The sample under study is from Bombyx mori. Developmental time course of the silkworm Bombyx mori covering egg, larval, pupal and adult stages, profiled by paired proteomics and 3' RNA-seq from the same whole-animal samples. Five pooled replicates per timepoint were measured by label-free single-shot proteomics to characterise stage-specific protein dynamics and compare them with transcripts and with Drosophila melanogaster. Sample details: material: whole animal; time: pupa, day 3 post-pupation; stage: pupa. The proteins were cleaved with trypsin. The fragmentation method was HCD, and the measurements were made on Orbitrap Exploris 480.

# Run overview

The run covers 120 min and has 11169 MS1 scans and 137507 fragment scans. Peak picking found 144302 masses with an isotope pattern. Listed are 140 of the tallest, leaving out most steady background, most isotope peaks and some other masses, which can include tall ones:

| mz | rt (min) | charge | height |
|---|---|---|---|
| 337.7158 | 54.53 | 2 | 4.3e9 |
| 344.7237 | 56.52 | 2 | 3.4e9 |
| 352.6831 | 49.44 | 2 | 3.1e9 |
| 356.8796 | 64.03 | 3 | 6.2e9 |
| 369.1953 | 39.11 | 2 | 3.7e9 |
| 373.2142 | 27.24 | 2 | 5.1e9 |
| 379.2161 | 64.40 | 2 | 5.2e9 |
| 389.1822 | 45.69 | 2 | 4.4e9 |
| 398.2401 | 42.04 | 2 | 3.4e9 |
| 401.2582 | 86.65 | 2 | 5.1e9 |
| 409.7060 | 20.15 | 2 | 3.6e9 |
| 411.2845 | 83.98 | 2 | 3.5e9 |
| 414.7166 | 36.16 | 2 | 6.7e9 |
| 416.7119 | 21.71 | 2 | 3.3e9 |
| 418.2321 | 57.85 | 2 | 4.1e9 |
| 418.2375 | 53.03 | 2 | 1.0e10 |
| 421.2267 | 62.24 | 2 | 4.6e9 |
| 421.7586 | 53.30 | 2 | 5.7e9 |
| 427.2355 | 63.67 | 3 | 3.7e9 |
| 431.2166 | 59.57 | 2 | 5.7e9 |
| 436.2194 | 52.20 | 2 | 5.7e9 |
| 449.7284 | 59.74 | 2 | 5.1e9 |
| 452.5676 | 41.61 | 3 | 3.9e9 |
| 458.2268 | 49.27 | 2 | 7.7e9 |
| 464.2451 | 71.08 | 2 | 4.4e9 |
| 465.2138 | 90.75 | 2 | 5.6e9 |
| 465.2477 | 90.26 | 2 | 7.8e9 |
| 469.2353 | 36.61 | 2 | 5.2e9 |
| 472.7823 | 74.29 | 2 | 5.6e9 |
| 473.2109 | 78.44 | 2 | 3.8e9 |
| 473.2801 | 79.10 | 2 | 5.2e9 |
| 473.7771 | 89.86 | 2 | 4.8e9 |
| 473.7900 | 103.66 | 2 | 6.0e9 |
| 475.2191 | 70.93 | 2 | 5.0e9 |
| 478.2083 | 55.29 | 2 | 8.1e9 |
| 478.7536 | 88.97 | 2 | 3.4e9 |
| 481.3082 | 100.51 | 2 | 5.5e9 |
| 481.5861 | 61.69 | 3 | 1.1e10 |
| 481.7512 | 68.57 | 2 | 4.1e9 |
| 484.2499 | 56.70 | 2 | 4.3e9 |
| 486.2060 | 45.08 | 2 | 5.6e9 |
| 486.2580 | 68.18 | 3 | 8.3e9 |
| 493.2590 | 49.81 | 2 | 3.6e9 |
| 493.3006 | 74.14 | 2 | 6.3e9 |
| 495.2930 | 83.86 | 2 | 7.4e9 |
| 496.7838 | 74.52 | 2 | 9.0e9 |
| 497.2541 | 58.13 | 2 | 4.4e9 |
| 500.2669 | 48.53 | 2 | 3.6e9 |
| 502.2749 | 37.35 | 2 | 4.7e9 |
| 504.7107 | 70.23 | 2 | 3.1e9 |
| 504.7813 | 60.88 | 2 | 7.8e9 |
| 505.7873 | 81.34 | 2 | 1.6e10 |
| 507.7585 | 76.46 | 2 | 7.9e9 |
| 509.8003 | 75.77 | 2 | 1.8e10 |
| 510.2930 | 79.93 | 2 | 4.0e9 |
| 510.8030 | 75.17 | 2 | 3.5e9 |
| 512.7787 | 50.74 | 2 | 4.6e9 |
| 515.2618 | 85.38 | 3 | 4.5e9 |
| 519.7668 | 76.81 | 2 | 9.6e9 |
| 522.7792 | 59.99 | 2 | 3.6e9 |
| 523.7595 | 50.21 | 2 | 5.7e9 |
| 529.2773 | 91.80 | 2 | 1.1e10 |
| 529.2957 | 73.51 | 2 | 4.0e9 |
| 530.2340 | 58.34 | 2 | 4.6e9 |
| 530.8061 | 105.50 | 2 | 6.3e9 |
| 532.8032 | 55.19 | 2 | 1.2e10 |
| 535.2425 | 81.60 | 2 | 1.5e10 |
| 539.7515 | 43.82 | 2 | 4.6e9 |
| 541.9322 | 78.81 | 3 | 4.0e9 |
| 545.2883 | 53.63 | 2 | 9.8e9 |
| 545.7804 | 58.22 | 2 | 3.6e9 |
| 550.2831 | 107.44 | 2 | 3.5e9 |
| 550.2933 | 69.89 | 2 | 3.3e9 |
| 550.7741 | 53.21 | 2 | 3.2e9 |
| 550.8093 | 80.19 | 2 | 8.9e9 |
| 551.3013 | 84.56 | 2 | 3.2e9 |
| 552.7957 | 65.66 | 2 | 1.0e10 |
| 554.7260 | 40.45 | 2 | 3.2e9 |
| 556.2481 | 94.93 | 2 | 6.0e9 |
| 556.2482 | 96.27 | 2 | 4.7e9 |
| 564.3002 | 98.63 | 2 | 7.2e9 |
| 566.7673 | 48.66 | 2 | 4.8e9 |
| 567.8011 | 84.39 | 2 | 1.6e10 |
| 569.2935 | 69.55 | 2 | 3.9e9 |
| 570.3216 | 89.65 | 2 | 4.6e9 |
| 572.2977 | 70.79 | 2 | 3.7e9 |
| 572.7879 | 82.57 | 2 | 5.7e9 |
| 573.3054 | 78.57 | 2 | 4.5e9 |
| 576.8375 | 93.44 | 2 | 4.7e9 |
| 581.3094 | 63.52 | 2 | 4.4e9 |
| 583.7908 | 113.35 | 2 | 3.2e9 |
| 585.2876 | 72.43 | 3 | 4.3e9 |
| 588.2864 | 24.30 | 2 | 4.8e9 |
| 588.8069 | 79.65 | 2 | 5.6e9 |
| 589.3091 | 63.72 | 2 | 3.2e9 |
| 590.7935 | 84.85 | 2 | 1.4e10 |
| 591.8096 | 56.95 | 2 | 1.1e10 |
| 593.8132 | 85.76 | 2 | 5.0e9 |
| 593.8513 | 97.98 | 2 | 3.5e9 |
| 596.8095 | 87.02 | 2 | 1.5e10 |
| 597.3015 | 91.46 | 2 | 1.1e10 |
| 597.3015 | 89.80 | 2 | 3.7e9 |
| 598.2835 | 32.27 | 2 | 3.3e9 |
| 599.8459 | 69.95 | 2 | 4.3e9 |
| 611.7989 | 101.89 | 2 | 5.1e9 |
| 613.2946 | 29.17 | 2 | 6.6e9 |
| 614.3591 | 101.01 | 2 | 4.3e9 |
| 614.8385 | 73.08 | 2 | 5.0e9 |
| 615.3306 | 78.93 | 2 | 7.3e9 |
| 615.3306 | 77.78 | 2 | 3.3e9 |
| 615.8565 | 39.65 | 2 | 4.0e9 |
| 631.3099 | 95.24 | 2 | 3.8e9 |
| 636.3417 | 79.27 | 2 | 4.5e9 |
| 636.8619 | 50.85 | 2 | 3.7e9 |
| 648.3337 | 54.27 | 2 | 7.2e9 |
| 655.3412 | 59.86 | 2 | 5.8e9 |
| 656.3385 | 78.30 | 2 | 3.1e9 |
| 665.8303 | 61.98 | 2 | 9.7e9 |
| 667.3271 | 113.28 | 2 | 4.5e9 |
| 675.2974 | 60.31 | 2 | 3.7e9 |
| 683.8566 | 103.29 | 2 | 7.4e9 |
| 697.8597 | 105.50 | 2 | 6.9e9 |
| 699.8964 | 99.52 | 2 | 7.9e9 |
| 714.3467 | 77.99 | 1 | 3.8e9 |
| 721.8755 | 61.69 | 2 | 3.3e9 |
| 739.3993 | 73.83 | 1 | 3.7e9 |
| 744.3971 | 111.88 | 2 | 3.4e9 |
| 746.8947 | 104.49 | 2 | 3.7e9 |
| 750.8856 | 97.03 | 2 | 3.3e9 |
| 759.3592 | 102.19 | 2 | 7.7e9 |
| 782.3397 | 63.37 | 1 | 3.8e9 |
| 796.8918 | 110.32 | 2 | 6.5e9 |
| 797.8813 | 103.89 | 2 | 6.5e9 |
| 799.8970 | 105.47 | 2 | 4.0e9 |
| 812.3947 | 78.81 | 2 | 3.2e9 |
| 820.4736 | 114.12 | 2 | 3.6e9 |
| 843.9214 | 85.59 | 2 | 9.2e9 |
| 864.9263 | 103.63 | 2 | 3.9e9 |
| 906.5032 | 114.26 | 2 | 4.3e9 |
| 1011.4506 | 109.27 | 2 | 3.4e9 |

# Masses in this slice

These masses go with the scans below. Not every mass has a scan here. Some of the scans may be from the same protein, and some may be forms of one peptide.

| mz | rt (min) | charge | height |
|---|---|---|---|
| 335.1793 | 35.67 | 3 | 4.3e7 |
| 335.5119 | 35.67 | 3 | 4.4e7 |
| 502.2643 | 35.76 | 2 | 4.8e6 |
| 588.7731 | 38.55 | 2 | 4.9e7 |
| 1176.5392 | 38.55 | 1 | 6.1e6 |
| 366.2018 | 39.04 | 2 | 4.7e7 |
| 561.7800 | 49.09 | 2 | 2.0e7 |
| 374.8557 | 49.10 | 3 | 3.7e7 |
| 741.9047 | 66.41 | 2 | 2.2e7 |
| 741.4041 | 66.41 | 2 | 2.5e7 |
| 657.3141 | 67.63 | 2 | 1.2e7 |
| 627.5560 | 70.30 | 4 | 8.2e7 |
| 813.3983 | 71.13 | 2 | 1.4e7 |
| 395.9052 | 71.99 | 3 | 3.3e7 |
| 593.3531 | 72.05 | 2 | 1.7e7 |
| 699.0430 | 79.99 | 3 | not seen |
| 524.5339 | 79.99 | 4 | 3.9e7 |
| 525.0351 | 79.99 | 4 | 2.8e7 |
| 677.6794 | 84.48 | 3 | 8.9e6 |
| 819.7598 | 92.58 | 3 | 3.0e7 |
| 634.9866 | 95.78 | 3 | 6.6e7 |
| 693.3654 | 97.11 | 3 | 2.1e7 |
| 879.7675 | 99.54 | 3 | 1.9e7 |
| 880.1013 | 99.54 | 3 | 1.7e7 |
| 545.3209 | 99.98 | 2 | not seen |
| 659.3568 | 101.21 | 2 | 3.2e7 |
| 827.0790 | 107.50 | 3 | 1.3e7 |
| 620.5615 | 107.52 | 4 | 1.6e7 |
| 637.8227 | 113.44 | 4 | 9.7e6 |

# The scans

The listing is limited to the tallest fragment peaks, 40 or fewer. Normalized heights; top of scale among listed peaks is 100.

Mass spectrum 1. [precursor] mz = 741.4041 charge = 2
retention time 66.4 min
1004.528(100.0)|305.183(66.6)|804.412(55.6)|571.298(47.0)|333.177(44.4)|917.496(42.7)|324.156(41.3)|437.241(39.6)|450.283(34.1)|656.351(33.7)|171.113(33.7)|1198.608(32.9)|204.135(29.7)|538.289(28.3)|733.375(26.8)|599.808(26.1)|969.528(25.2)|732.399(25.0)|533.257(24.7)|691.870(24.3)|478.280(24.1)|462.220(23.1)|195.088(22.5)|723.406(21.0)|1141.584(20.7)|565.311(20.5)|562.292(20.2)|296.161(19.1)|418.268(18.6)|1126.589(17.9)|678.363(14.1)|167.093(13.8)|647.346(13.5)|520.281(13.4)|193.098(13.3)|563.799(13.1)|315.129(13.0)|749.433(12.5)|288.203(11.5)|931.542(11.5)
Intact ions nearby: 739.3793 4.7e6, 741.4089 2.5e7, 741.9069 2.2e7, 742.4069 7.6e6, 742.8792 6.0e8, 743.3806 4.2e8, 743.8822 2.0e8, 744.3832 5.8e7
Top hit: VALGHSIASLAEGEK, probability 0.99
What each peak is:
GH-CO internal: 167.093
b2: 171.113
GH internal: 195.088
y3: 333.177
a5: 450.283
y4: 462.220
b5: 478.280
y5: 533.257
y11-H2O^2: 562.292
b6: 565.311
y11^2: 571.298
y12^2: 599.808
y13-H2O^2: 647.346
y13^2: 656.351
y14^2: 691.870
parent-H2O^2: 732.399
y7: 733.375
b8: 749.433
y8: 804.412
y9: 917.496
b10-H2O: 931.542
y10: 1004.528
y11: 1141.584
y12: 1198.608

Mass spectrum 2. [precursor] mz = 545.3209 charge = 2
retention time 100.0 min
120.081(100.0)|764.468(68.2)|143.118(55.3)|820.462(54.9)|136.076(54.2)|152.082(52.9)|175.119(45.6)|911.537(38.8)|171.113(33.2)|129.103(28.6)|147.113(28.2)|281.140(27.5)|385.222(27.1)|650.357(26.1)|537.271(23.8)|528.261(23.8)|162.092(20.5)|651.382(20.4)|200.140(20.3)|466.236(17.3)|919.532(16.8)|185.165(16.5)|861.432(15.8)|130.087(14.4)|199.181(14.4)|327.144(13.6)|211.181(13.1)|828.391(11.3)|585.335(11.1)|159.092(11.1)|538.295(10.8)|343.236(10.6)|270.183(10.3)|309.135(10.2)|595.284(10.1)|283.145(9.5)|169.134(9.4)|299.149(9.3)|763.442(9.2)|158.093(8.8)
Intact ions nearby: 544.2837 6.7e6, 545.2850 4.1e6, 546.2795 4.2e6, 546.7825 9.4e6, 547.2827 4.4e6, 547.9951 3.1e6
Top hit: GLVGLLASTMK, probability 0.99
What each peak is:
y1-H2O: 129.103
y1-NH3: 130.087
a2: 143.118
y1: 147.113
b2: 171.113
b3: 270.183
y4: 466.236
y5: 537.271
y6: 650.357
y7: 763.442
y8: 820.462
y9: 919.532

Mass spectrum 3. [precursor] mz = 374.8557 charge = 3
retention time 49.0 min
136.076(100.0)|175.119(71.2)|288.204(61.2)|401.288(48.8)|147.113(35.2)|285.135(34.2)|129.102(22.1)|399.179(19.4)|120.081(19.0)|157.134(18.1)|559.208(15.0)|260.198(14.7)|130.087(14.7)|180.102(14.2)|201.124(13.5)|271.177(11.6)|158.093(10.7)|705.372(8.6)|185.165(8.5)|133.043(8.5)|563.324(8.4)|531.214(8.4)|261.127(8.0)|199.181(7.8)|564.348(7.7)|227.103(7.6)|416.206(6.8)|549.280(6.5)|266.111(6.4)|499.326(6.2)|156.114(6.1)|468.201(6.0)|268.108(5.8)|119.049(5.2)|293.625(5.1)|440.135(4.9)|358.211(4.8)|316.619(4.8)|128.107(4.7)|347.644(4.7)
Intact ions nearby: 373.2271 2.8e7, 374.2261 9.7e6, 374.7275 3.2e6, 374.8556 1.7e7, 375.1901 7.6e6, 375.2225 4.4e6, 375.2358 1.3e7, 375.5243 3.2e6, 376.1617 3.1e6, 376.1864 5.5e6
Top hit: FHNC[+57.0215]YILR, probability 0.99
What each peak is:
Imm-F: 120.081
Imm-C(cam): 133.043
Imm-Y: 136.076
y1-NH3: 158.093
y1: 175.119
y2-NH3: 271.177
b2: 285.135
y2: 288.204
b3: 399.179
y3: 401.288
a4: 531.214
b4: 559.208
y4: 564.348

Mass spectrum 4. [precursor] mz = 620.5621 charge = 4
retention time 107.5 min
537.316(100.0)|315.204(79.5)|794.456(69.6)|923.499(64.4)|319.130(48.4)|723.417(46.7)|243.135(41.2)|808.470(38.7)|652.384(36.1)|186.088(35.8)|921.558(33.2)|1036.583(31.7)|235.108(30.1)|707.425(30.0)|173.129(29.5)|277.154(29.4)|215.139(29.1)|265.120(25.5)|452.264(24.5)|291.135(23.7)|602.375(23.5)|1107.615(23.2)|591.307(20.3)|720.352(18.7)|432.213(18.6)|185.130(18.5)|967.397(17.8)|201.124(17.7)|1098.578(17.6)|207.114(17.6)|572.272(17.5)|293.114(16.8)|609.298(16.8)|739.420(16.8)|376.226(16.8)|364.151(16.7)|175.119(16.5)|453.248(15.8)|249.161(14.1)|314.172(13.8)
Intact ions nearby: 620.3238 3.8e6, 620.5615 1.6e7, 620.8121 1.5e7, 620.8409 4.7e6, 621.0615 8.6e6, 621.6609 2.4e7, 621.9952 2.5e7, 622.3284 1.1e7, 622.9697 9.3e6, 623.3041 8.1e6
Top hit: FKDSIEC[+57.0215]SLEYALEAASLHPAK, probability 0.90
What each peak is:
y2-NH3: 201.124
ALE internal: 314.172
y3: 315.204
EYA internal: 364.151
y4: 452.264
y9-H2O^2: 453.248
y6: 652.384
b6: 720.352
y7: 723.417
y8: 794.456
y9: 923.499
y10: 1036.583
y11: 1107.615

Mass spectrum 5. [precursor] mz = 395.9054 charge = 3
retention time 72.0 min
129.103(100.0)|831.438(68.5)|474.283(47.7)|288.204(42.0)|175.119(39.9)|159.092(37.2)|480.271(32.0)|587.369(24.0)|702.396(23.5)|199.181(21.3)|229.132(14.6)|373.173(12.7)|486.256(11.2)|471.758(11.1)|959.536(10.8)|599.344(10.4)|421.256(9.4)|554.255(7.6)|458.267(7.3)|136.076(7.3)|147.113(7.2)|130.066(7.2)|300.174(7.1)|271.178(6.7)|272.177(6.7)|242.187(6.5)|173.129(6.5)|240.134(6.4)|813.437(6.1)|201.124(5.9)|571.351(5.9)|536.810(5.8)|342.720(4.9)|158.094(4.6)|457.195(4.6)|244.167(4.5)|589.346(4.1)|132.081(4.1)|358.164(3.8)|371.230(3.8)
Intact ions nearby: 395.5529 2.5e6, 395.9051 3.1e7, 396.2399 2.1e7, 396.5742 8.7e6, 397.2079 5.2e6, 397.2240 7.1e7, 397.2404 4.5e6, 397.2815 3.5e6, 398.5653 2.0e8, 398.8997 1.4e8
Top hit: IIKEDLWIR, probability 0.99
What each peak is:
y1-NH3: 158.094
Imm-W: 159.092
y1: 175.119
a2: 199.181
y3-NH3^2: 229.132
IK internal: 242.187
y2-NH3: 271.178
y2: 288.204
b5^2: 300.174
EDL internal: 358.164
IKE internal: 371.230
KED internal: 373.173
y7-NH3^2: 471.758
y3: 474.283
y7^2: 480.271
IKED internal: 486.256
y8^2: 536.810
a5: 571.351
y4: 587.369
b5: 599.344
y5: 702.396
y6: 831.438
y7: 959.536

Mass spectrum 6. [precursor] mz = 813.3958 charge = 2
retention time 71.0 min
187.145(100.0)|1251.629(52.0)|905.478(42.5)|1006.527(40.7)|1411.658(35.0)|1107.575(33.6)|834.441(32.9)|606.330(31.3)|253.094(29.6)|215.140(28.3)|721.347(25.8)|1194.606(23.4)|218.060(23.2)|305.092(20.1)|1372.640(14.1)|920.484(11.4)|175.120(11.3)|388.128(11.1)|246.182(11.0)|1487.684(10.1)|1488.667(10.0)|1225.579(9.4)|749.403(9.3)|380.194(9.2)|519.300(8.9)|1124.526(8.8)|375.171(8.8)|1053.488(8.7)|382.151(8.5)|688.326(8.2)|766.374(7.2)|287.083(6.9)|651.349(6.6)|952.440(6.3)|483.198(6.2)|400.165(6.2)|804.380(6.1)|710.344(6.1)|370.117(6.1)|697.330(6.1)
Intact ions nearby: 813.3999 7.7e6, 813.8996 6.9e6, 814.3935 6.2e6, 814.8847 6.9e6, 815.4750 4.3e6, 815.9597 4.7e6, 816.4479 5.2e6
Top hit: TLC[+57.0215]GSTTALDSC[+57.0215]IVK, probability 0.99
What each peak is:
a2: 187.145
b2: 215.140
C[+57.0215]G internal: 218.060
y2: 246.182
C[+57.0215]GS-H2O internal: 287.083
C[+57.0215]GS internal: 305.092
b3: 375.171
y4: 519.300
y5: 606.330
y13-H2O^2: 697.330
y7: 834.441
y8: 905.478
y9: 1006.527
y10: 1107.575
y11: 1194.606
y12: 1251.629
y13: 1411.658
Likely also present: HDFTATADDELSFR (2+), giving y1 175.120, b2 253.094, b3 400.165, y5 651.349, y6 766.374, y8 952.440, y9 1053.488, y10 1124.526, y11 1225.579, y12 1372.640

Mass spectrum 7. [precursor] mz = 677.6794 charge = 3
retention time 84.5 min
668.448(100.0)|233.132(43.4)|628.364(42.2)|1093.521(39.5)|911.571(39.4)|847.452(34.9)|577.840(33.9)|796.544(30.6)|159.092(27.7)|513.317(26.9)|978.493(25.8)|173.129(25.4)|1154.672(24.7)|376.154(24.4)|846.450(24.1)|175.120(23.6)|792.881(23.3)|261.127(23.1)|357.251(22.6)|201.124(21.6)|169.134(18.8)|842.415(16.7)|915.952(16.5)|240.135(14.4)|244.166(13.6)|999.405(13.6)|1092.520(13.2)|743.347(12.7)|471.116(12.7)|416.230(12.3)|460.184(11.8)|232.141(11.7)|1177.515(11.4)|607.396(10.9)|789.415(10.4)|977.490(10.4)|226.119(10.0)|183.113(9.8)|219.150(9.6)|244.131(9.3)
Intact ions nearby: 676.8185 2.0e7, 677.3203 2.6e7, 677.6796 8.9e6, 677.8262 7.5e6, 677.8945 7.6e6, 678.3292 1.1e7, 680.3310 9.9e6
Top hit: VTFVVMEPYREEYVNR, probability 0.80
What each peak is:
a2: 173.129
y1: 175.120
b2-H2O: 183.113
b2: 201.124
y11^2: 743.347
y12^2: 792.881
y13^2: 842.415
y14^2: 915.952

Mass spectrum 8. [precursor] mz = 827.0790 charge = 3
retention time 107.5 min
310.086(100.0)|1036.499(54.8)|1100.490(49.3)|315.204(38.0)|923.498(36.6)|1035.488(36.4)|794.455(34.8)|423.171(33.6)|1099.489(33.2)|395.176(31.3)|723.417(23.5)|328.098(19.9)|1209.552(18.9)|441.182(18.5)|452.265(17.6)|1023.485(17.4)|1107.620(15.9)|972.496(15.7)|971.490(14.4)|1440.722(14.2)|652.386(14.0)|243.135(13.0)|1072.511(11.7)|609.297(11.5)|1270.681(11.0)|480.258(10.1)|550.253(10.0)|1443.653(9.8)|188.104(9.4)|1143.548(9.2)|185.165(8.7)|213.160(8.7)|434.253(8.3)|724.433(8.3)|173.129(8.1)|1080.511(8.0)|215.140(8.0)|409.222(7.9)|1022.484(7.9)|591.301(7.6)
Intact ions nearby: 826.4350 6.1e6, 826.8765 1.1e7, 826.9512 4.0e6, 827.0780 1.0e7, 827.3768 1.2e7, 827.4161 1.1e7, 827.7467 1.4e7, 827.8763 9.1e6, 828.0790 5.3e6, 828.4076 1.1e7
The same neutral mass as scan 4, at another charge and at about the same time. The peaks in common include scan 4's y3, y4, y6, y7, y8, y9 and y11.
Top hit: FKDSIEC[+57.0215]SLEYALEAASLHPAK, probability 0.90
What each peak is:
y3: 315.204
ASLH internal: 409.222
y4-H2O: 434.253
y4: 452.265
y6: 652.386
y7: 723.417
y8: 794.455
y9: 923.498
y19-NH3^2: 1036.499
b9: 1080.511
y11: 1107.620
b10: 1209.552
y12: 1270.681
b12: 1443.653

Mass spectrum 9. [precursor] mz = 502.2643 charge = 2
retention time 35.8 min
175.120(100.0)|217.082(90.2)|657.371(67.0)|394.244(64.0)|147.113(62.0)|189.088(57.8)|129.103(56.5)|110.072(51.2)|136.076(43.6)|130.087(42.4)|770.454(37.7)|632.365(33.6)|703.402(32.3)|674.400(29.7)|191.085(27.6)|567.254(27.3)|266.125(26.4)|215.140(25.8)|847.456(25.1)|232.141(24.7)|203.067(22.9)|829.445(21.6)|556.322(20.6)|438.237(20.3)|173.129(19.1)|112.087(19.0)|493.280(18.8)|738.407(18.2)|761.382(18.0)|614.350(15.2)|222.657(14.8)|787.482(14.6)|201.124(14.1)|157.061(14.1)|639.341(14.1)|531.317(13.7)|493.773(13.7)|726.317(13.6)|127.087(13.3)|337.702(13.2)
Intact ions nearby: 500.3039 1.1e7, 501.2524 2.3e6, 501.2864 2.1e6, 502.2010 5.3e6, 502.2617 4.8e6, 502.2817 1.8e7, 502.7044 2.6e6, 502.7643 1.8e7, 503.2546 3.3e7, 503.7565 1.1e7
Top hit: GAHVESYIK, probability 0.99
What each peak is:
Imm-H: 110.072
y1-H2O: 129.103
y1-NH3: 130.087
Imm-Y: 136.076
y1: 147.113
b3: 266.125
y7^2: 438.237
y5: 639.341
b7-H2O: 726.317
y6: 738.407

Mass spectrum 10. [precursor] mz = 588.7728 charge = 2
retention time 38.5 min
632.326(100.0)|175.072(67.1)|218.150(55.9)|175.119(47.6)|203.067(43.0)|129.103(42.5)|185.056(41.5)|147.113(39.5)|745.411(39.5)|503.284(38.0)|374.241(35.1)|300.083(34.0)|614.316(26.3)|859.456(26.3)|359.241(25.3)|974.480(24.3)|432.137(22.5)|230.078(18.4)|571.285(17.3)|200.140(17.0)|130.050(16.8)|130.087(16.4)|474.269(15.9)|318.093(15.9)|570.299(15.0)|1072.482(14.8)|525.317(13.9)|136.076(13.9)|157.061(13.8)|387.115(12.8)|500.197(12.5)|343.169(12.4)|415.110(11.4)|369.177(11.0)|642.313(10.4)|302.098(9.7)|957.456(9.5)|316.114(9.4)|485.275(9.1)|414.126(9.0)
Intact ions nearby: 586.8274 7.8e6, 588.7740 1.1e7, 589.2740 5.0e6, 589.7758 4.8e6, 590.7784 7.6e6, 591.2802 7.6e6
Top hit: DSDNIEEGVAK, probability 0.99
What each peak is:
y1-H2O: 129.103
y1-NH3: 130.087
y1: 147.113
a2: 175.072
b2-H2O: 185.056
y2-H2O: 200.140
b2: 203.067
y2: 218.150
DN internal: 230.078
b3-H2O: 300.083
EEG internal: 316.114
b3: 318.093
y4: 374.241
b4-H2O: 414.126
b4-NH3: 415.110
b4: 432.137
y5-H2O: 485.275
y5: 503.284
y6-H2O: 614.316
y6: 632.326
y7: 745.411
y8: 859.456
y9-NH3: 957.456
y9: 974.480

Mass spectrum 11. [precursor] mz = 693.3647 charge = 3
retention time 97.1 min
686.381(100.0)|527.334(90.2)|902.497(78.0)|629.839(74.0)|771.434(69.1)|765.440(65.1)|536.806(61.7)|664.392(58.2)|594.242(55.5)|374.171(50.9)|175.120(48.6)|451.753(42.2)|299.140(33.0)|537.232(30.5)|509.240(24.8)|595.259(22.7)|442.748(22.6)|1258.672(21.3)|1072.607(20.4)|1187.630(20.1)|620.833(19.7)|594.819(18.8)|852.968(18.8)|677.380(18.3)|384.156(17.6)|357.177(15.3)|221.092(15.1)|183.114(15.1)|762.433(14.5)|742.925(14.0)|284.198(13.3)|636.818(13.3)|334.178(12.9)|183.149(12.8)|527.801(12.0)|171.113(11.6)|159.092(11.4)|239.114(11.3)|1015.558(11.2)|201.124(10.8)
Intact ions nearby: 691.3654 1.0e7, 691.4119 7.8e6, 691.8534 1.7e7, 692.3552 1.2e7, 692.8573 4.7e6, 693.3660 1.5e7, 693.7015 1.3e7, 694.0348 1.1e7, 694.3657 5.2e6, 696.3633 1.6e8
Top hit: [-17.0265]-QVYYGIIADGIHTHPAALR, probability 0.99
What each peak is:
GI internal: 171.113
y1: 175.120
a2: 183.114
YG internal: 221.092
HT internal: 239.114
GII internal: 284.198
YGI internal: 334.178
IADG internal: 357.177
b3: 374.171
YYG internal: 384.156
y8-H2O^2: 442.748
y8^2: 451.753
a4: 509.240
y5: 527.334
y10-H2O^2: 527.801
y10^2: 536.806
b4: 537.232
y12-H2O^2: 620.833
y12^2: 629.839
y6: 664.392
y13-H2O^2: 677.380
y13^2: 686.381
y14^2: 742.925
y15-H2O^2: 762.433
y7: 765.440
y15^2: 771.434
y16^2: 852.968
y8: 902.497
y10: 1072.607
y11: 1187.630
y12: 1258.672

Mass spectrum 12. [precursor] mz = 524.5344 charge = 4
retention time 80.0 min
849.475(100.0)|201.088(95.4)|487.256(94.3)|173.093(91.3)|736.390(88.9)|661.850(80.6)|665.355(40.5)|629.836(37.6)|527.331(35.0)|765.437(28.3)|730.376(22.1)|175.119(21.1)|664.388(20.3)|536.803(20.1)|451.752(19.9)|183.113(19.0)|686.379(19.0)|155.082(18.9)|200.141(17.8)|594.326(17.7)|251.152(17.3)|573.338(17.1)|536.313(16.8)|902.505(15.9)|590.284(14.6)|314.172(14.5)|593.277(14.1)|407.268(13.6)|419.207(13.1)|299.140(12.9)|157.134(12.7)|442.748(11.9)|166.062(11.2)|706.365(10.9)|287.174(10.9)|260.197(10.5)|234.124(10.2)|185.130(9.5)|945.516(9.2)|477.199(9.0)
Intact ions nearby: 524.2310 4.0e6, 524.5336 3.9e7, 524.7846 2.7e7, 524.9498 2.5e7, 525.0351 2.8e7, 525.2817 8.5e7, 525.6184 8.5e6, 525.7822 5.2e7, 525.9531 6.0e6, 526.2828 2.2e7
Against scan 11, this peptide measures about 17.04 Da heavier. The peaks in common include that scan's y5, y6, y7, y8, y8^2, y10^2, y12^2 and y13^2.
Top hit: QVYYGIIADGIHTHPAALR, probability 0.99
What each peak is:
y1: 175.119
a2: 200.141
y8-H2O^2: 442.748
y8^2: 451.752
y5: 527.331
y10^2: 536.803
b5-H2O: 593.277
y12^2: 629.836
y6: 664.388
y13^2: 686.379
y7: 765.437
y8: 902.505

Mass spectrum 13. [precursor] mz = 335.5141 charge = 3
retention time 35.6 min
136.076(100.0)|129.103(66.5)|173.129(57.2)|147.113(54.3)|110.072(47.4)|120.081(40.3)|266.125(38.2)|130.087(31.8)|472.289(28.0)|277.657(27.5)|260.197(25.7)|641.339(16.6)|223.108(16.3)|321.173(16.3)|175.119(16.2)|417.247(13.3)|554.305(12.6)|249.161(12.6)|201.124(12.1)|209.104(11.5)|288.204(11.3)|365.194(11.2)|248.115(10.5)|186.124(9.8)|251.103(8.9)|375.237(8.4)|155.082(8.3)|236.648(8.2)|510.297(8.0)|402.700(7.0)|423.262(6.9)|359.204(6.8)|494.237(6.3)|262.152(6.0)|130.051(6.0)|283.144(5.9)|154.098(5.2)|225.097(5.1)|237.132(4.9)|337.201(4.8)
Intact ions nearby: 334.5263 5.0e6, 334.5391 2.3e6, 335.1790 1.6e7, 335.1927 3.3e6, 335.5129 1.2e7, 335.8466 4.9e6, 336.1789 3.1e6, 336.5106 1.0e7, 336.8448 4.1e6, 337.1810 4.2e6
Top hit: GAHVESYIK picked at isotope +1, probability 0.99
What each peak is:
Imm-H: 110.072
y1-H2O: 129.103
y1-NH3: 130.087
Imm-Y: 136.076
y1: 147.113
AH internal: 209.104
SY-CO internal: 223.108
b3-H2O: 248.115
SY internal: 251.103
y2: 260.197
b3: 266.125
a4: 337.201
b4: 365.194
y3: 423.262
b5: 494.237
y4: 510.297

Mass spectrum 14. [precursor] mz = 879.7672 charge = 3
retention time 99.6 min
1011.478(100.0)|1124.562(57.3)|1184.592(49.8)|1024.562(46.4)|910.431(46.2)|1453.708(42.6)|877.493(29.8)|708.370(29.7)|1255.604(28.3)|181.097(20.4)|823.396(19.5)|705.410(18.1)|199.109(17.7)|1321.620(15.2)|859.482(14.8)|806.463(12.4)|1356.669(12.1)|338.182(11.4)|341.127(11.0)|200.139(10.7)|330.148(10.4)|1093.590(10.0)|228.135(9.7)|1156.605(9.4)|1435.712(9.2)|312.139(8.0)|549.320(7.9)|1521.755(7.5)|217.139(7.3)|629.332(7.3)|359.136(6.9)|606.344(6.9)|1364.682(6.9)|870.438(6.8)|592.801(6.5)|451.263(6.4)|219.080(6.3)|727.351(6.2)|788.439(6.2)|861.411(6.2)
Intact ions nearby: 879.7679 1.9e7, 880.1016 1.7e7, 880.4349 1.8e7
Top hit: NLLAHGVTAFC[+57.0215]PTMITSDQEIYR, probability 0.99
What each peak is:
PT-H2O internal: 181.097
PT internal: 199.109
a2: 200.139
b2: 228.135
PTM-H2O internal: 312.139
PTM internal: 330.148
y2: 338.182
y3: 451.263
b5: 549.320
b11^2: 592.801
b6: 606.344
b7: 705.410
y5: 708.370
y12^2: 727.351
b8-H2O: 788.439
b8: 806.463
y6: 823.396
b9-H2O: 859.482
b9: 877.493
y7: 910.431
y8: 1011.478
b10: 1024.562
y9: 1124.562
a11: 1156.605
b11: 1184.592
y10: 1255.604
y11: 1356.669
b13-H2O: 1364.682
y12-H2O: 1435.712
y12: 1453.708

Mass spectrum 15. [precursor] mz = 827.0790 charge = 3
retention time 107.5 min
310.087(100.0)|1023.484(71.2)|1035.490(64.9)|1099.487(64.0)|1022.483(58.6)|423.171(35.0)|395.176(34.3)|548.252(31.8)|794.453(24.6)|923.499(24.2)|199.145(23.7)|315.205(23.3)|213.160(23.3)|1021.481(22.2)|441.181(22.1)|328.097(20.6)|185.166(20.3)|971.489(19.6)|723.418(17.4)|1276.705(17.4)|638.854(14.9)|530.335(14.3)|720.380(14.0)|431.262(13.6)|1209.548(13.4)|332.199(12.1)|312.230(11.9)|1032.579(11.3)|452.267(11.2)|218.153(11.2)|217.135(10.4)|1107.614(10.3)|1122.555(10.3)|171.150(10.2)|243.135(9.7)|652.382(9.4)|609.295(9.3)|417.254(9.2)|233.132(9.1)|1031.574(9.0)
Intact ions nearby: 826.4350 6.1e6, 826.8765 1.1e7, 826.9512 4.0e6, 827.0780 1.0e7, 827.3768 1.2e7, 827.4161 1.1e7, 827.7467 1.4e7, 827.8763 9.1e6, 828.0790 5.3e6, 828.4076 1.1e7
The same precursor as scan 8 and at about the same time. Recurring here: that scan's b10, y3, y4, y6, y7, y8, y9 and y11.
Top hit: FKDSIEC[+57.0215]SLEYALEAASLHPAK, probability 0.90
What each peak is:
y2: 218.153
y3: 315.205
y4: 452.267
y6: 652.382
y7: 723.418
y8: 794.453
y9: 923.499
y11: 1107.614
b20-H2O^2: 1122.555
b10: 1209.548

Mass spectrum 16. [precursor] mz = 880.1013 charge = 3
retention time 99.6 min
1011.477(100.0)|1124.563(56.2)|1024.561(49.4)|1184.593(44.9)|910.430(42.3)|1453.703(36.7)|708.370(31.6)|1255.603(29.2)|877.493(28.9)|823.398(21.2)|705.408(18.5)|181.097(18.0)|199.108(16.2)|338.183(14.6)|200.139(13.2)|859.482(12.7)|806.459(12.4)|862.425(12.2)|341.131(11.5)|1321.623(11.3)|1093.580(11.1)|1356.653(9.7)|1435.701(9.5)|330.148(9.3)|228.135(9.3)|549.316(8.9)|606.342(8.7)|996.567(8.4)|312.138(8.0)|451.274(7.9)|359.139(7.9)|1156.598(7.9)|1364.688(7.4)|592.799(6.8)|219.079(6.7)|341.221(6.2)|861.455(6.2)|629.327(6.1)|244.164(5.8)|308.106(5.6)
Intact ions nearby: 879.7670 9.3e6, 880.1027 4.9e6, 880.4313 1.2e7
Top hit: NLLAHGVTAFC[+57.0215]PTMITSDQEIYR picked at isotope +1, probability 0.99
What each peak is:
PT-H2O internal: 181.097
PT internal: 199.108
a2: 200.139
b2: 228.135
FC[+57.0215] internal: 308.106
PTM-H2O internal: 312.138
PTM internal: 330.148
y2: 338.183
C[+57.0215]PT-H2O internal: 341.131
b3: 341.221
C[+57.0215]PT internal: 359.139
b5: 549.316
b11^2: 592.799
b6: 606.342
b7: 705.408
y5: 708.370
b8: 806.459
y6: 823.398
b9-H2O: 859.482
b9: 877.493
y7: 910.430
a10: 996.567
y8: 1011.477
b10: 1024.561
y9: 1124.563
a11: 1156.598
b11: 1184.593
y10: 1255.603
y11: 1356.653
b13-H2O: 1364.688
y12-H2O: 1435.701
y12: 1453.703

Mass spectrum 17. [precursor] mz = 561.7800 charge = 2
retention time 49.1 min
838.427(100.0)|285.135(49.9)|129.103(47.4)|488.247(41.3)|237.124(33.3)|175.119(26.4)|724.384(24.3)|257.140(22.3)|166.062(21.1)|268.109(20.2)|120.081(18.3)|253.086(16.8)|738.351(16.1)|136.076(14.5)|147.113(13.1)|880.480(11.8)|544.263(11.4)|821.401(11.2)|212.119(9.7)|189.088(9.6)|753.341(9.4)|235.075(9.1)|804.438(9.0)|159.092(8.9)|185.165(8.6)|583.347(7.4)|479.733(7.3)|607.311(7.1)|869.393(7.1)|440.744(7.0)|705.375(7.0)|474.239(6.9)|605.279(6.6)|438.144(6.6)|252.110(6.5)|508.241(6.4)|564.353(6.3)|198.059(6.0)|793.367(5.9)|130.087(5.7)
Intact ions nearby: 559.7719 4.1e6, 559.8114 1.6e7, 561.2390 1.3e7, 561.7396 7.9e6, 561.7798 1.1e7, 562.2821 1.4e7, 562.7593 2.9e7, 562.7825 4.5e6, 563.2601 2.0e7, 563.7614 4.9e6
Same neutral mass as scan 3, in a different charge state and at about the same time. Recurring here: that scan's b2, y1 and y4.
Top hit: FHNC[+57.0215]YILR, probability 0.99
What each peak is:
Imm-F: 120.081
Imm-Y: 136.076
y1: 175.119
HN internal: 252.110
a2: 257.140
b2: 285.135
NC[+57.0215]Y internal: 438.144
y7-NH3^2: 479.733
y7^2: 488.247
y4: 564.353
y5: 724.384
y6-NH3: 821.401
y6: 838.427

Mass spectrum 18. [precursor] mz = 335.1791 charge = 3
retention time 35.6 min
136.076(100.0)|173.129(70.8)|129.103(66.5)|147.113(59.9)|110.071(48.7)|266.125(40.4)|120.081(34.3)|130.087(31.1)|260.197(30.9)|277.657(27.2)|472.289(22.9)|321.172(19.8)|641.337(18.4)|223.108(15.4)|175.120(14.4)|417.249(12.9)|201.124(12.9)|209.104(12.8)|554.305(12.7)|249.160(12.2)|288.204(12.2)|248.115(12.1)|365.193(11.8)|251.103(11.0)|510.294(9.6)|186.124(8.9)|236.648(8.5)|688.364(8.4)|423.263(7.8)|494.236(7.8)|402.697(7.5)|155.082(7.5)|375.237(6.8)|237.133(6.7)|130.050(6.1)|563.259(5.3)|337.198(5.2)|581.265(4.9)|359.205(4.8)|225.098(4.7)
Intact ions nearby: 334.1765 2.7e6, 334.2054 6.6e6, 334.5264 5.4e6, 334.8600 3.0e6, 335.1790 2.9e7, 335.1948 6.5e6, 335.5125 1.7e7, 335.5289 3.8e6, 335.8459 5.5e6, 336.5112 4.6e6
Top hit: GAHVESYIK, probability 0.99
What each peak is:
Imm-H: 110.071
y1-H2O: 129.103
y1-NH3: 130.087
Imm-Y: 136.076
y1: 147.113
AH internal: 209.104
SY-CO internal: 223.108
HV internal: 237.133
b3-H2O: 248.115
SY internal: 251.103
y2: 260.197
b3: 266.125
a4: 337.198
b4: 365.193
y3: 423.263
b5: 494.236
y4: 510.294
b6-H2O: 563.259
b6: 581.265

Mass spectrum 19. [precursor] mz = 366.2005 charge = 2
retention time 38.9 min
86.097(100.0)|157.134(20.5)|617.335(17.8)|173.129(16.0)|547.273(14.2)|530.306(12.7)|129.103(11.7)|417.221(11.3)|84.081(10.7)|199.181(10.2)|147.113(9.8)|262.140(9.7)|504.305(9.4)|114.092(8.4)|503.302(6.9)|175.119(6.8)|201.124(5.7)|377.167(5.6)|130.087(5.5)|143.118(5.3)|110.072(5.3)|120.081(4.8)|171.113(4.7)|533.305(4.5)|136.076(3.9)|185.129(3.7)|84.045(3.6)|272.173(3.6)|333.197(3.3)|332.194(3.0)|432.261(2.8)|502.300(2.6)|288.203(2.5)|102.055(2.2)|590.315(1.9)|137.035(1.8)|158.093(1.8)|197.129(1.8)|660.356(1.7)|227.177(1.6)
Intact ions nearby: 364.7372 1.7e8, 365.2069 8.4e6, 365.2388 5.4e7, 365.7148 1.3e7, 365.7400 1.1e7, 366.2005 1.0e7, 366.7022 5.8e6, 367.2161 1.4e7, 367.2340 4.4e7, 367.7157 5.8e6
Top hit: ALGIDDK, probability 0.95
What each peak is:
Imm-K-NH3: 84.081
Imm-L/I: 86.097
y1-H2O: 129.103
y1-NH3: 130.087
LG-CO internal: 143.118
y1: 147.113
a2: 157.134
LG internal: 171.113
b2: 185.129
y2: 262.140
y3: 377.167
y5: 547.273
y6: 660.356

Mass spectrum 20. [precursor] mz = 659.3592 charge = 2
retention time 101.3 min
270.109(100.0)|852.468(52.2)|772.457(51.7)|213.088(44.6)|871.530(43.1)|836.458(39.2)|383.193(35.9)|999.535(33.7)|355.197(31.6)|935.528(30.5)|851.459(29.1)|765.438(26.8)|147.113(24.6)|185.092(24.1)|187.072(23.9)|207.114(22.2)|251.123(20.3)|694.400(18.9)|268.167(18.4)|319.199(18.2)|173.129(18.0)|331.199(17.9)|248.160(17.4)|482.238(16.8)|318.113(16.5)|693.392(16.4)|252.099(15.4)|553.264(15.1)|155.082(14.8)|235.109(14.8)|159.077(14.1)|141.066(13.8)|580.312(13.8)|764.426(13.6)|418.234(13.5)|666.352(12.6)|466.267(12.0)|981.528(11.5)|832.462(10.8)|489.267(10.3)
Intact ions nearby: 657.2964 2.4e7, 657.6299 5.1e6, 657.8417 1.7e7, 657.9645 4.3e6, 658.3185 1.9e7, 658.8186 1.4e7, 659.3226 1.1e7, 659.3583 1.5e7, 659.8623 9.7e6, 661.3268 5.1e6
Top hit: DPGLVGLLASTM[+15.9949]K, probability 0.99
What each peak is:
y1: 147.113
a2: 185.092
b2: 213.088
b3-H2O: 252.099
PGL internal: 268.167
b3: 270.109
y3-CH4SO: 331.199
a4: 355.197
b4: 383.193
y4-CH4SO: 418.234
y5-CH4SO: 489.267
y5: 553.264
y6: 666.352
y8-CH4SO: 772.457
y8: 836.458
y9-CH4SO: 871.530
y9: 935.528
Likely also present: ADMFSALNFATK (2+), giving b2 187.072, y2 248.160, b3 318.113, y3 319.199, y4 466.267, y5 580.312, y6 693.392, y8 851.459

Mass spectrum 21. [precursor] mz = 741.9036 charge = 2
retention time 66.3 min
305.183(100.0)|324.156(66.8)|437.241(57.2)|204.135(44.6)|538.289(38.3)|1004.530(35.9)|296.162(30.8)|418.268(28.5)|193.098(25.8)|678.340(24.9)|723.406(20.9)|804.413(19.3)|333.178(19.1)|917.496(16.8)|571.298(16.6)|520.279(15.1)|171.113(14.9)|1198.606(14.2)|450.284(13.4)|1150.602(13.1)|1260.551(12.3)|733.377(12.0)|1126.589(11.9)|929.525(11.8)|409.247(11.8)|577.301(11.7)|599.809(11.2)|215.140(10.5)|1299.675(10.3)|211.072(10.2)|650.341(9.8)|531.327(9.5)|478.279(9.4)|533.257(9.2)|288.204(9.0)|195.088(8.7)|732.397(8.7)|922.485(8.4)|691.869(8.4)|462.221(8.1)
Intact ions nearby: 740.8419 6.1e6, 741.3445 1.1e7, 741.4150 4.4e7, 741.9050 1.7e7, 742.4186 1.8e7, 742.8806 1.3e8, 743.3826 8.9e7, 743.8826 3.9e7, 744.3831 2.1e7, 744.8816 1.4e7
Top hit: VALGHSIASLAEGEK picked at isotope +1, probability 0.99
What each peak is:
b2: 171.113
y3: 333.178
a5: 450.284
y4: 462.221
b5: 478.279
y5: 533.257
y11^2: 571.298
y12^2: 599.809
y14^2: 691.869
parent-H2O^2: 732.397
y7: 733.377
y8: 804.413
y9: 917.496
y10: 1004.530
y12: 1198.606

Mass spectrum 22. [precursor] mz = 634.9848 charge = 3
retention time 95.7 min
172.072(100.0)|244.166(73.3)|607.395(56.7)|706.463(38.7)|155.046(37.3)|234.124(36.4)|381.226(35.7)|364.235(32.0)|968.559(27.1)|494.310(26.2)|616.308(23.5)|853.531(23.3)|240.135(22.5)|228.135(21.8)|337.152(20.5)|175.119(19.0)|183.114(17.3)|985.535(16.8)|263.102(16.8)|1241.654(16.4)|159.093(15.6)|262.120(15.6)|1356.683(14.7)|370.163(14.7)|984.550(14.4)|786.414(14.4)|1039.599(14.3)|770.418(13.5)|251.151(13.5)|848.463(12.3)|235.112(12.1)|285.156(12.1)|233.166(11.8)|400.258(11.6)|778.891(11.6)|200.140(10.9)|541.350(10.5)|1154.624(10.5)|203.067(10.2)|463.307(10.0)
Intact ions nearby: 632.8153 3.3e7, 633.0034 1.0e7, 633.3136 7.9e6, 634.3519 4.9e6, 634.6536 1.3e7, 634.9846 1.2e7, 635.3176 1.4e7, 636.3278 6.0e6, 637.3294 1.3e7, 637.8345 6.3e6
Top hit: GNLNFDSDADFVILHPK picked at isotope +1, probability 0.95
What each peak is:
b2-NH3: 155.046
b2: 172.072
NL-CO internal: 200.140
DS internal: 203.067
NL internal: 228.135
NF-CO internal: 234.124
y2: 244.166
LH internal: 251.151
NF internal: 262.120
FD internal: 263.102
b3: 285.156
ILH internal: 364.235
y3: 381.226
VILH internal: 463.307
y4: 494.310
y5: 607.395
y6: 706.463
y7: 853.531
y8: 968.559
y9: 1039.599
y10: 1154.624
y11: 1241.654
y12: 1356.683

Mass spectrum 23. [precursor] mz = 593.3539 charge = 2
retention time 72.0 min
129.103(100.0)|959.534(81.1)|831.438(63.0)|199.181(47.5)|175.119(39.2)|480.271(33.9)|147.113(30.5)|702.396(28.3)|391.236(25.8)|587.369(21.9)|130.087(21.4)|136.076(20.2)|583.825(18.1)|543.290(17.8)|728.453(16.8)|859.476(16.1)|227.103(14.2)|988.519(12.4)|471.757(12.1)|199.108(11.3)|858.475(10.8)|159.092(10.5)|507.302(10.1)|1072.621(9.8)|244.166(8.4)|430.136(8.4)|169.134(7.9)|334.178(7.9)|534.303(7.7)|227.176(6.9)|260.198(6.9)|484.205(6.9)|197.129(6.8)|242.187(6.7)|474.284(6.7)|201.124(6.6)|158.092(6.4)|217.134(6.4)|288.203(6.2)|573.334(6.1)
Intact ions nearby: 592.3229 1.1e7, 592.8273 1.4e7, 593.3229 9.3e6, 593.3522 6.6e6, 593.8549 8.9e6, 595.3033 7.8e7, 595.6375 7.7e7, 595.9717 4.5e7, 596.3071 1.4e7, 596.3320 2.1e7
Same neutral mass as scan 5, at another charge and at about the same time. The peaks in common include that scan's y1, y2, y3, y4, y5, y6, y7 and y7^2.
Top hit: IIKEDLWIR, probability 0.99
What each peak is:
y1-NH3: 158.092
Imm-W: 159.092
y1: 175.119
a2: 199.181
b2: 227.176
IK internal: 242.187
y2: 288.203
y7-NH3^2: 471.757
y3: 474.284
y7^2: 480.271
y4: 587.369
y5: 702.396
y6: 831.438
y7: 959.534
y8: 1072.621

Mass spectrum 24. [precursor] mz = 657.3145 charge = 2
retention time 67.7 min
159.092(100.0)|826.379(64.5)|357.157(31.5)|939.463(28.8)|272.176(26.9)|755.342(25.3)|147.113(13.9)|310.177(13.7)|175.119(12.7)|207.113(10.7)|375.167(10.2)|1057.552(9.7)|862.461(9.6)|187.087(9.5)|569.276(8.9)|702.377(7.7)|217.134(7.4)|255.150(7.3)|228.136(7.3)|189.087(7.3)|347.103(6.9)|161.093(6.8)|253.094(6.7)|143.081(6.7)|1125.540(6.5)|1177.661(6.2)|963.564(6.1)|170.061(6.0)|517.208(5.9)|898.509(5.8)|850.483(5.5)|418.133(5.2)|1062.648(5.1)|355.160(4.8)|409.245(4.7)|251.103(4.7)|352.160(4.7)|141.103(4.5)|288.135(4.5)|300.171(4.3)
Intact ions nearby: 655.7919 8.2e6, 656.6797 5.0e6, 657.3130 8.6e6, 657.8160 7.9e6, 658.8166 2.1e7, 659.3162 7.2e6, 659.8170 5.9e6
Top hit: STWIAGEC[+57.0215]VYK, probability 0.99
What each peak is:
y1: 147.113
Imm-W: 159.092
a2: 161.093
b2: 189.087
WI-CO internal: 272.176
TW internal: 288.135
WI internal: 300.171
y2: 310.177
GEC[+57.0215] internal: 347.103
b3-H2O: 357.157
b3: 375.167
y3: 409.245
y4: 569.276
y6: 755.342
y7: 826.379
y8: 939.463
y9: 1125.540

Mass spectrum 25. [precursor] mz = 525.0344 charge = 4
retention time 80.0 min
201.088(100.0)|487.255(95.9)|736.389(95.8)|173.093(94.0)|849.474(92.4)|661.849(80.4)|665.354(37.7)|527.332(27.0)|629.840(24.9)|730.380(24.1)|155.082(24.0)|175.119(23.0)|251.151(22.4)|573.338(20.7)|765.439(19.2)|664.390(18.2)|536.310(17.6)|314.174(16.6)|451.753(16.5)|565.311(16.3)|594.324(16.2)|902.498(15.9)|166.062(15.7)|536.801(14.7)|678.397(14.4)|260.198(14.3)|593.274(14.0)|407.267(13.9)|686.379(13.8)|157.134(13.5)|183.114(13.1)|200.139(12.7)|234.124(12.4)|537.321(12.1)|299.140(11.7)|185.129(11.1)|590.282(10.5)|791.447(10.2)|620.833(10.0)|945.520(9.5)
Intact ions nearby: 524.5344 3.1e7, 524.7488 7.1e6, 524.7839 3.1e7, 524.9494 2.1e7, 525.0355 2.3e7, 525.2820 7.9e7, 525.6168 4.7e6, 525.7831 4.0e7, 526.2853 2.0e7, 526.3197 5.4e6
Top hit: QVYYGIIADGIHTHPAALR picked at isotope +2, probability 0.99
What each peak is:
y1: 175.119
a2: 200.139
y8^2: 451.753
y5: 527.332
y10^2: 536.801
b5-H2O: 593.274
y11^2: 594.324
y12-H2O^2: 620.833
y12^2: 629.840
y6: 664.390
y13^2: 686.379
y7: 765.439
y8: 902.498

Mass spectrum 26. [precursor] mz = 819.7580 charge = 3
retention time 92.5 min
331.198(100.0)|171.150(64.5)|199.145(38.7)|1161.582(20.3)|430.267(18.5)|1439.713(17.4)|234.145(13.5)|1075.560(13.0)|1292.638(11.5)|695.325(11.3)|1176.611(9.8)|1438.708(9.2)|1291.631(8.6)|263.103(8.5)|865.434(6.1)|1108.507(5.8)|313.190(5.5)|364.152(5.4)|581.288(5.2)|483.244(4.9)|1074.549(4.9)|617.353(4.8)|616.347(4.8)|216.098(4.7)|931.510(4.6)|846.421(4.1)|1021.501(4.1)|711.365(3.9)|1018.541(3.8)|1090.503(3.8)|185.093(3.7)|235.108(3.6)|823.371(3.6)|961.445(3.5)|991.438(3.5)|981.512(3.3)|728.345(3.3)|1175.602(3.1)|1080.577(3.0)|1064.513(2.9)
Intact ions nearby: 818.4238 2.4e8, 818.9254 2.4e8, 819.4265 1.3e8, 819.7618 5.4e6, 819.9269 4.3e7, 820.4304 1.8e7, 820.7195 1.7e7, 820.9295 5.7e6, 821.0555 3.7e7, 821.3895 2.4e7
Top hit: TNPEGLVLVSDAVPAQGLPDGNHR picked at isotope +1, probability 0.90
What each peak is:
b2: 216.098
y4: 483.244
y11^2: 581.288
y6: 695.325
b7: 711.365
y8: 865.434
y10: 1064.513
y11: 1161.582

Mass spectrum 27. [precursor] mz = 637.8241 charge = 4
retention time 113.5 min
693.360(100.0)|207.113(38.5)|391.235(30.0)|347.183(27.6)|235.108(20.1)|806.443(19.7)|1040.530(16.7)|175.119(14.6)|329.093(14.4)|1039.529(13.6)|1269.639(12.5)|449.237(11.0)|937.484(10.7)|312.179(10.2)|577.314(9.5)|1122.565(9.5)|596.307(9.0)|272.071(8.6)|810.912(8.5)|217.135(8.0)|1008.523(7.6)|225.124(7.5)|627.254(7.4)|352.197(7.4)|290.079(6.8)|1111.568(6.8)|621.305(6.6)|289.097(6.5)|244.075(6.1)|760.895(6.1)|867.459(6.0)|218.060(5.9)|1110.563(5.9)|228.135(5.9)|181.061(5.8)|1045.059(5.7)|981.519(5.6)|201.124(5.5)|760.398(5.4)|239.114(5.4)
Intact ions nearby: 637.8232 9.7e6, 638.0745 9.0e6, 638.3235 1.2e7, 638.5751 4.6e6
Top hit: AVEC[+57.0215]GANLITHLFNAMLPFHHR, probability 0.99
What each peak is:
y1: 175.119
C[+57.0215]G internal: 218.060
y3^2: 225.124
NL internal: 228.135
TH internal: 239.114
EC[+57.0215]-H2O internal: 272.071
C[+57.0215]GA internal: 289.097
EC[+57.0215] internal: 290.079
y2: 312.179
y5^2: 347.183
ITH internal: 352.197
y3: 449.237
y4: 596.307
y5: 693.360
y12^2: 760.398
y12^2 isotope: 760.895
y6: 806.443
y13^2: 810.912
y14^2: 867.459
y7: 937.484
y8: 1008.523
y18^2: 1045.059
y9: 1122.565
y10: 1269.639

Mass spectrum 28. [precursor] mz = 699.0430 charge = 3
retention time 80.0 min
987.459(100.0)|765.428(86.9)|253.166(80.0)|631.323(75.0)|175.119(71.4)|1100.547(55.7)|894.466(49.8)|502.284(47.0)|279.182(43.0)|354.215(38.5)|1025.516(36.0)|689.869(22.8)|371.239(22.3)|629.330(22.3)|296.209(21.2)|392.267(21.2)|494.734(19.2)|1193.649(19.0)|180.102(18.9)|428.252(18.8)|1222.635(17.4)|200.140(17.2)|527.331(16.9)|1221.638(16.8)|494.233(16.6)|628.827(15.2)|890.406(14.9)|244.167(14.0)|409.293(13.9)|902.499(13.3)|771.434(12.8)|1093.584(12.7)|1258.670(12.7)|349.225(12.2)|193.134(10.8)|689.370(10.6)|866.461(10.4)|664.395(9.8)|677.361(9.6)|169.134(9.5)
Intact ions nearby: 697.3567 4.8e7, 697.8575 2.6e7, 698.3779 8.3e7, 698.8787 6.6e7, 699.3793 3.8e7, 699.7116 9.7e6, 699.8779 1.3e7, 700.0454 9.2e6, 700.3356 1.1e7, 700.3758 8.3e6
Same neutral mass as scan 12, in a different charge state and at about the same time. The peaks in common include that scan's y1, y5, y6, y7 and y8.
Top hit: QVYYGIIADGIHTHPAALR, probability 0.90
What each peak is:
y1: 175.119
a2: 200.140
y5: 527.331
y6: 664.395
y7: 765.428
y15^2: 771.434
y8: 902.499
y12: 1258.670

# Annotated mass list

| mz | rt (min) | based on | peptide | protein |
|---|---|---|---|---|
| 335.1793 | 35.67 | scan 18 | GAHVESYIK | N-acetylglucosamine-6-phosphate deacetylase (A0A8R2AIC6) |
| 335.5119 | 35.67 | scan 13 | GAHVESYIK picked at isotope +1 | N-acetylglucosamine-6-phosphate deacetylase (A0A8R2AIC6) |
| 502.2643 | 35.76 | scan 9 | GAHVESYIK | N-acetylglucosamine-6-phosphate deacetylase (A0A8R2AIC6) |
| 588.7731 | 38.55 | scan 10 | DSDNIEEGVAK | N-acetylglucosamine-6-phosphate deacetylase (A0A8R2AIC6) |
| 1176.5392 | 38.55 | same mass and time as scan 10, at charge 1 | DSDNIEEGVAK | N-acetylglucosamine-6-phosphate deacetylase (A0A8R2AIC6) |
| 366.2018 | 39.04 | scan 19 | ALGIDDK | N-acetylglucosamine-6-phosphate deacetylase (A0A8R2AIC6) |
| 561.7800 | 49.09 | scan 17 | FHNC[+57.0215]YILR | N-acetylglucosamine-6-phosphate deacetylase (A0A8R2AIC6) |
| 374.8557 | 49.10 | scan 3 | FHNC[+57.0215]YILR | N-acetylglucosamine-6-phosphate deacetylase (A0A8R2AIC6) |
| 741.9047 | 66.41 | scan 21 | VALGHSIASLAEGEK picked at isotope +1 | N-acetylglucosamine-6-phosphate deacetylase (A0A8R2AIC6) |
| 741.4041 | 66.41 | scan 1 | VALGHSIASLAEGEK | N-acetylglucosamine-6-phosphate deacetylase (A0A8R2AIC6) |
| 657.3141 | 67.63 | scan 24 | STWIAGEC[+57.0215]VYK | N-acetylglucosamine-6-phosphate deacetylase (A0A8R2AIC6) |
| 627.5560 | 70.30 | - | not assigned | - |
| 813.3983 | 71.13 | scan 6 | TLC[+57.0215]GSTTALDSC[+57.0215]IVK | N-acetylglucosamine-6-phosphate deacetylase (A0A8R2AIC6) |
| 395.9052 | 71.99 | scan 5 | IIKEDLWIR | N-acetylglucosamine-6-phosphate deacetylase (A0A8R2AIC6) |
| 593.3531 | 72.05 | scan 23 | IIKEDLWIR | N-acetylglucosamine-6-phosphate deacetylase (A0A8R2AIC6) |
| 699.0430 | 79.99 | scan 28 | QVYYGIIADGIHTHPAALR | N-acetylglucosamine-6-phosphate deacetylase (A0A8R2AIC6) |
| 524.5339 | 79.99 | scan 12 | QVYYGIIADGIHTHPAALR | N-acetylglucosamine-6-phosphate deacetylase (A0A8R2AIC6) |
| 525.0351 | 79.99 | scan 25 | QVYYGIIADGIHTHPAALR picked at isotope +2 | N-acetylglucosamine-6-phosphate deacetylase (A0A8R2AIC6) |
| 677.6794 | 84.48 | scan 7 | VTFVVMEPYREEYVNR (uncertain) | Hemolin (A0A8R2R804), if the peptide is right |
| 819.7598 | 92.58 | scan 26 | TNPEGLVLVSDAVPAQGLPDGNHR picked at isotope +1 | N-acetylglucosamine-6-phosphate deacetylase (A0A8R2AIC6) |
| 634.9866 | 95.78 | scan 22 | GNLNFDSDADFVILHPK picked at isotope +1 | N-acetylglucosamine-6-phosphate deacetylase (A0A8R2AIC6) |
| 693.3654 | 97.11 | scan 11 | [-17.0265]-QVYYGIIADGIHTHPAALR | N-acetylglucosamine-6-phosphate deacetylase (A0A8R2AIC6) |
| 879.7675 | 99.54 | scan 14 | NLLAHGVTAFC[+57.0215]PTMITSDQEIYR | N-acetylglucosamine-6-phosphate deacetylase (A0A8R2AIC6) |
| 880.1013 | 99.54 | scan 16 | NLLAHGVTAFC[+57.0215]PTMITSDQEIYR picked at isotope +1 | N-acetylglucosamine-6-phosphate deacetylase (A0A8R2AIC6) |
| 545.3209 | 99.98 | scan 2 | GLVGLLASTMK | N-acetylglucosamine-6-phosphate deacetylase (A0A8R2AIC6) |
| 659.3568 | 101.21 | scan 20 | DPGLVGLLASTM[+15.9949]K | N-acetylglucosamine-6-phosphate deacetylase (A0A8R2AIC6) |
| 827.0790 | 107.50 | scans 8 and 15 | FKDSIEC[+57.0215]SLEYALEAASLHPAK | N-acetylglucosamine-6-phosphate deacetylase (A0A8R2AIC6) |
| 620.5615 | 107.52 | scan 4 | FKDSIEC[+57.0215]SLEYALEAASLHPAK | N-acetylglucosamine-6-phosphate deacetylase (A0A8R2AIC6) |
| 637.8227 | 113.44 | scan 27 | AVEC[+57.0215]GANLITHLFNAMLPFHHR | N-acetylglucosamine-6-phosphate deacetylase (A0A8R2AIC6) |

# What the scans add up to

- Scans 1, 2, 3, 4, 5, 6, 8, 9, 10, 11, 12, 13, 14, 15, 16, 17, 18, 19, 20, 21, 22, 23, 24, 25, 26, 27 and 28: 16 peptides of N-acetylglucosamine-6-phosphate deacetylase (A0A8R2AIC6). These scans cover residues 10-17, 21-29, 78-88, 92-114, 148-156, 201-250, 252-270, 275-298, 318-361, 363-379 and 385-395 of its 398 residues.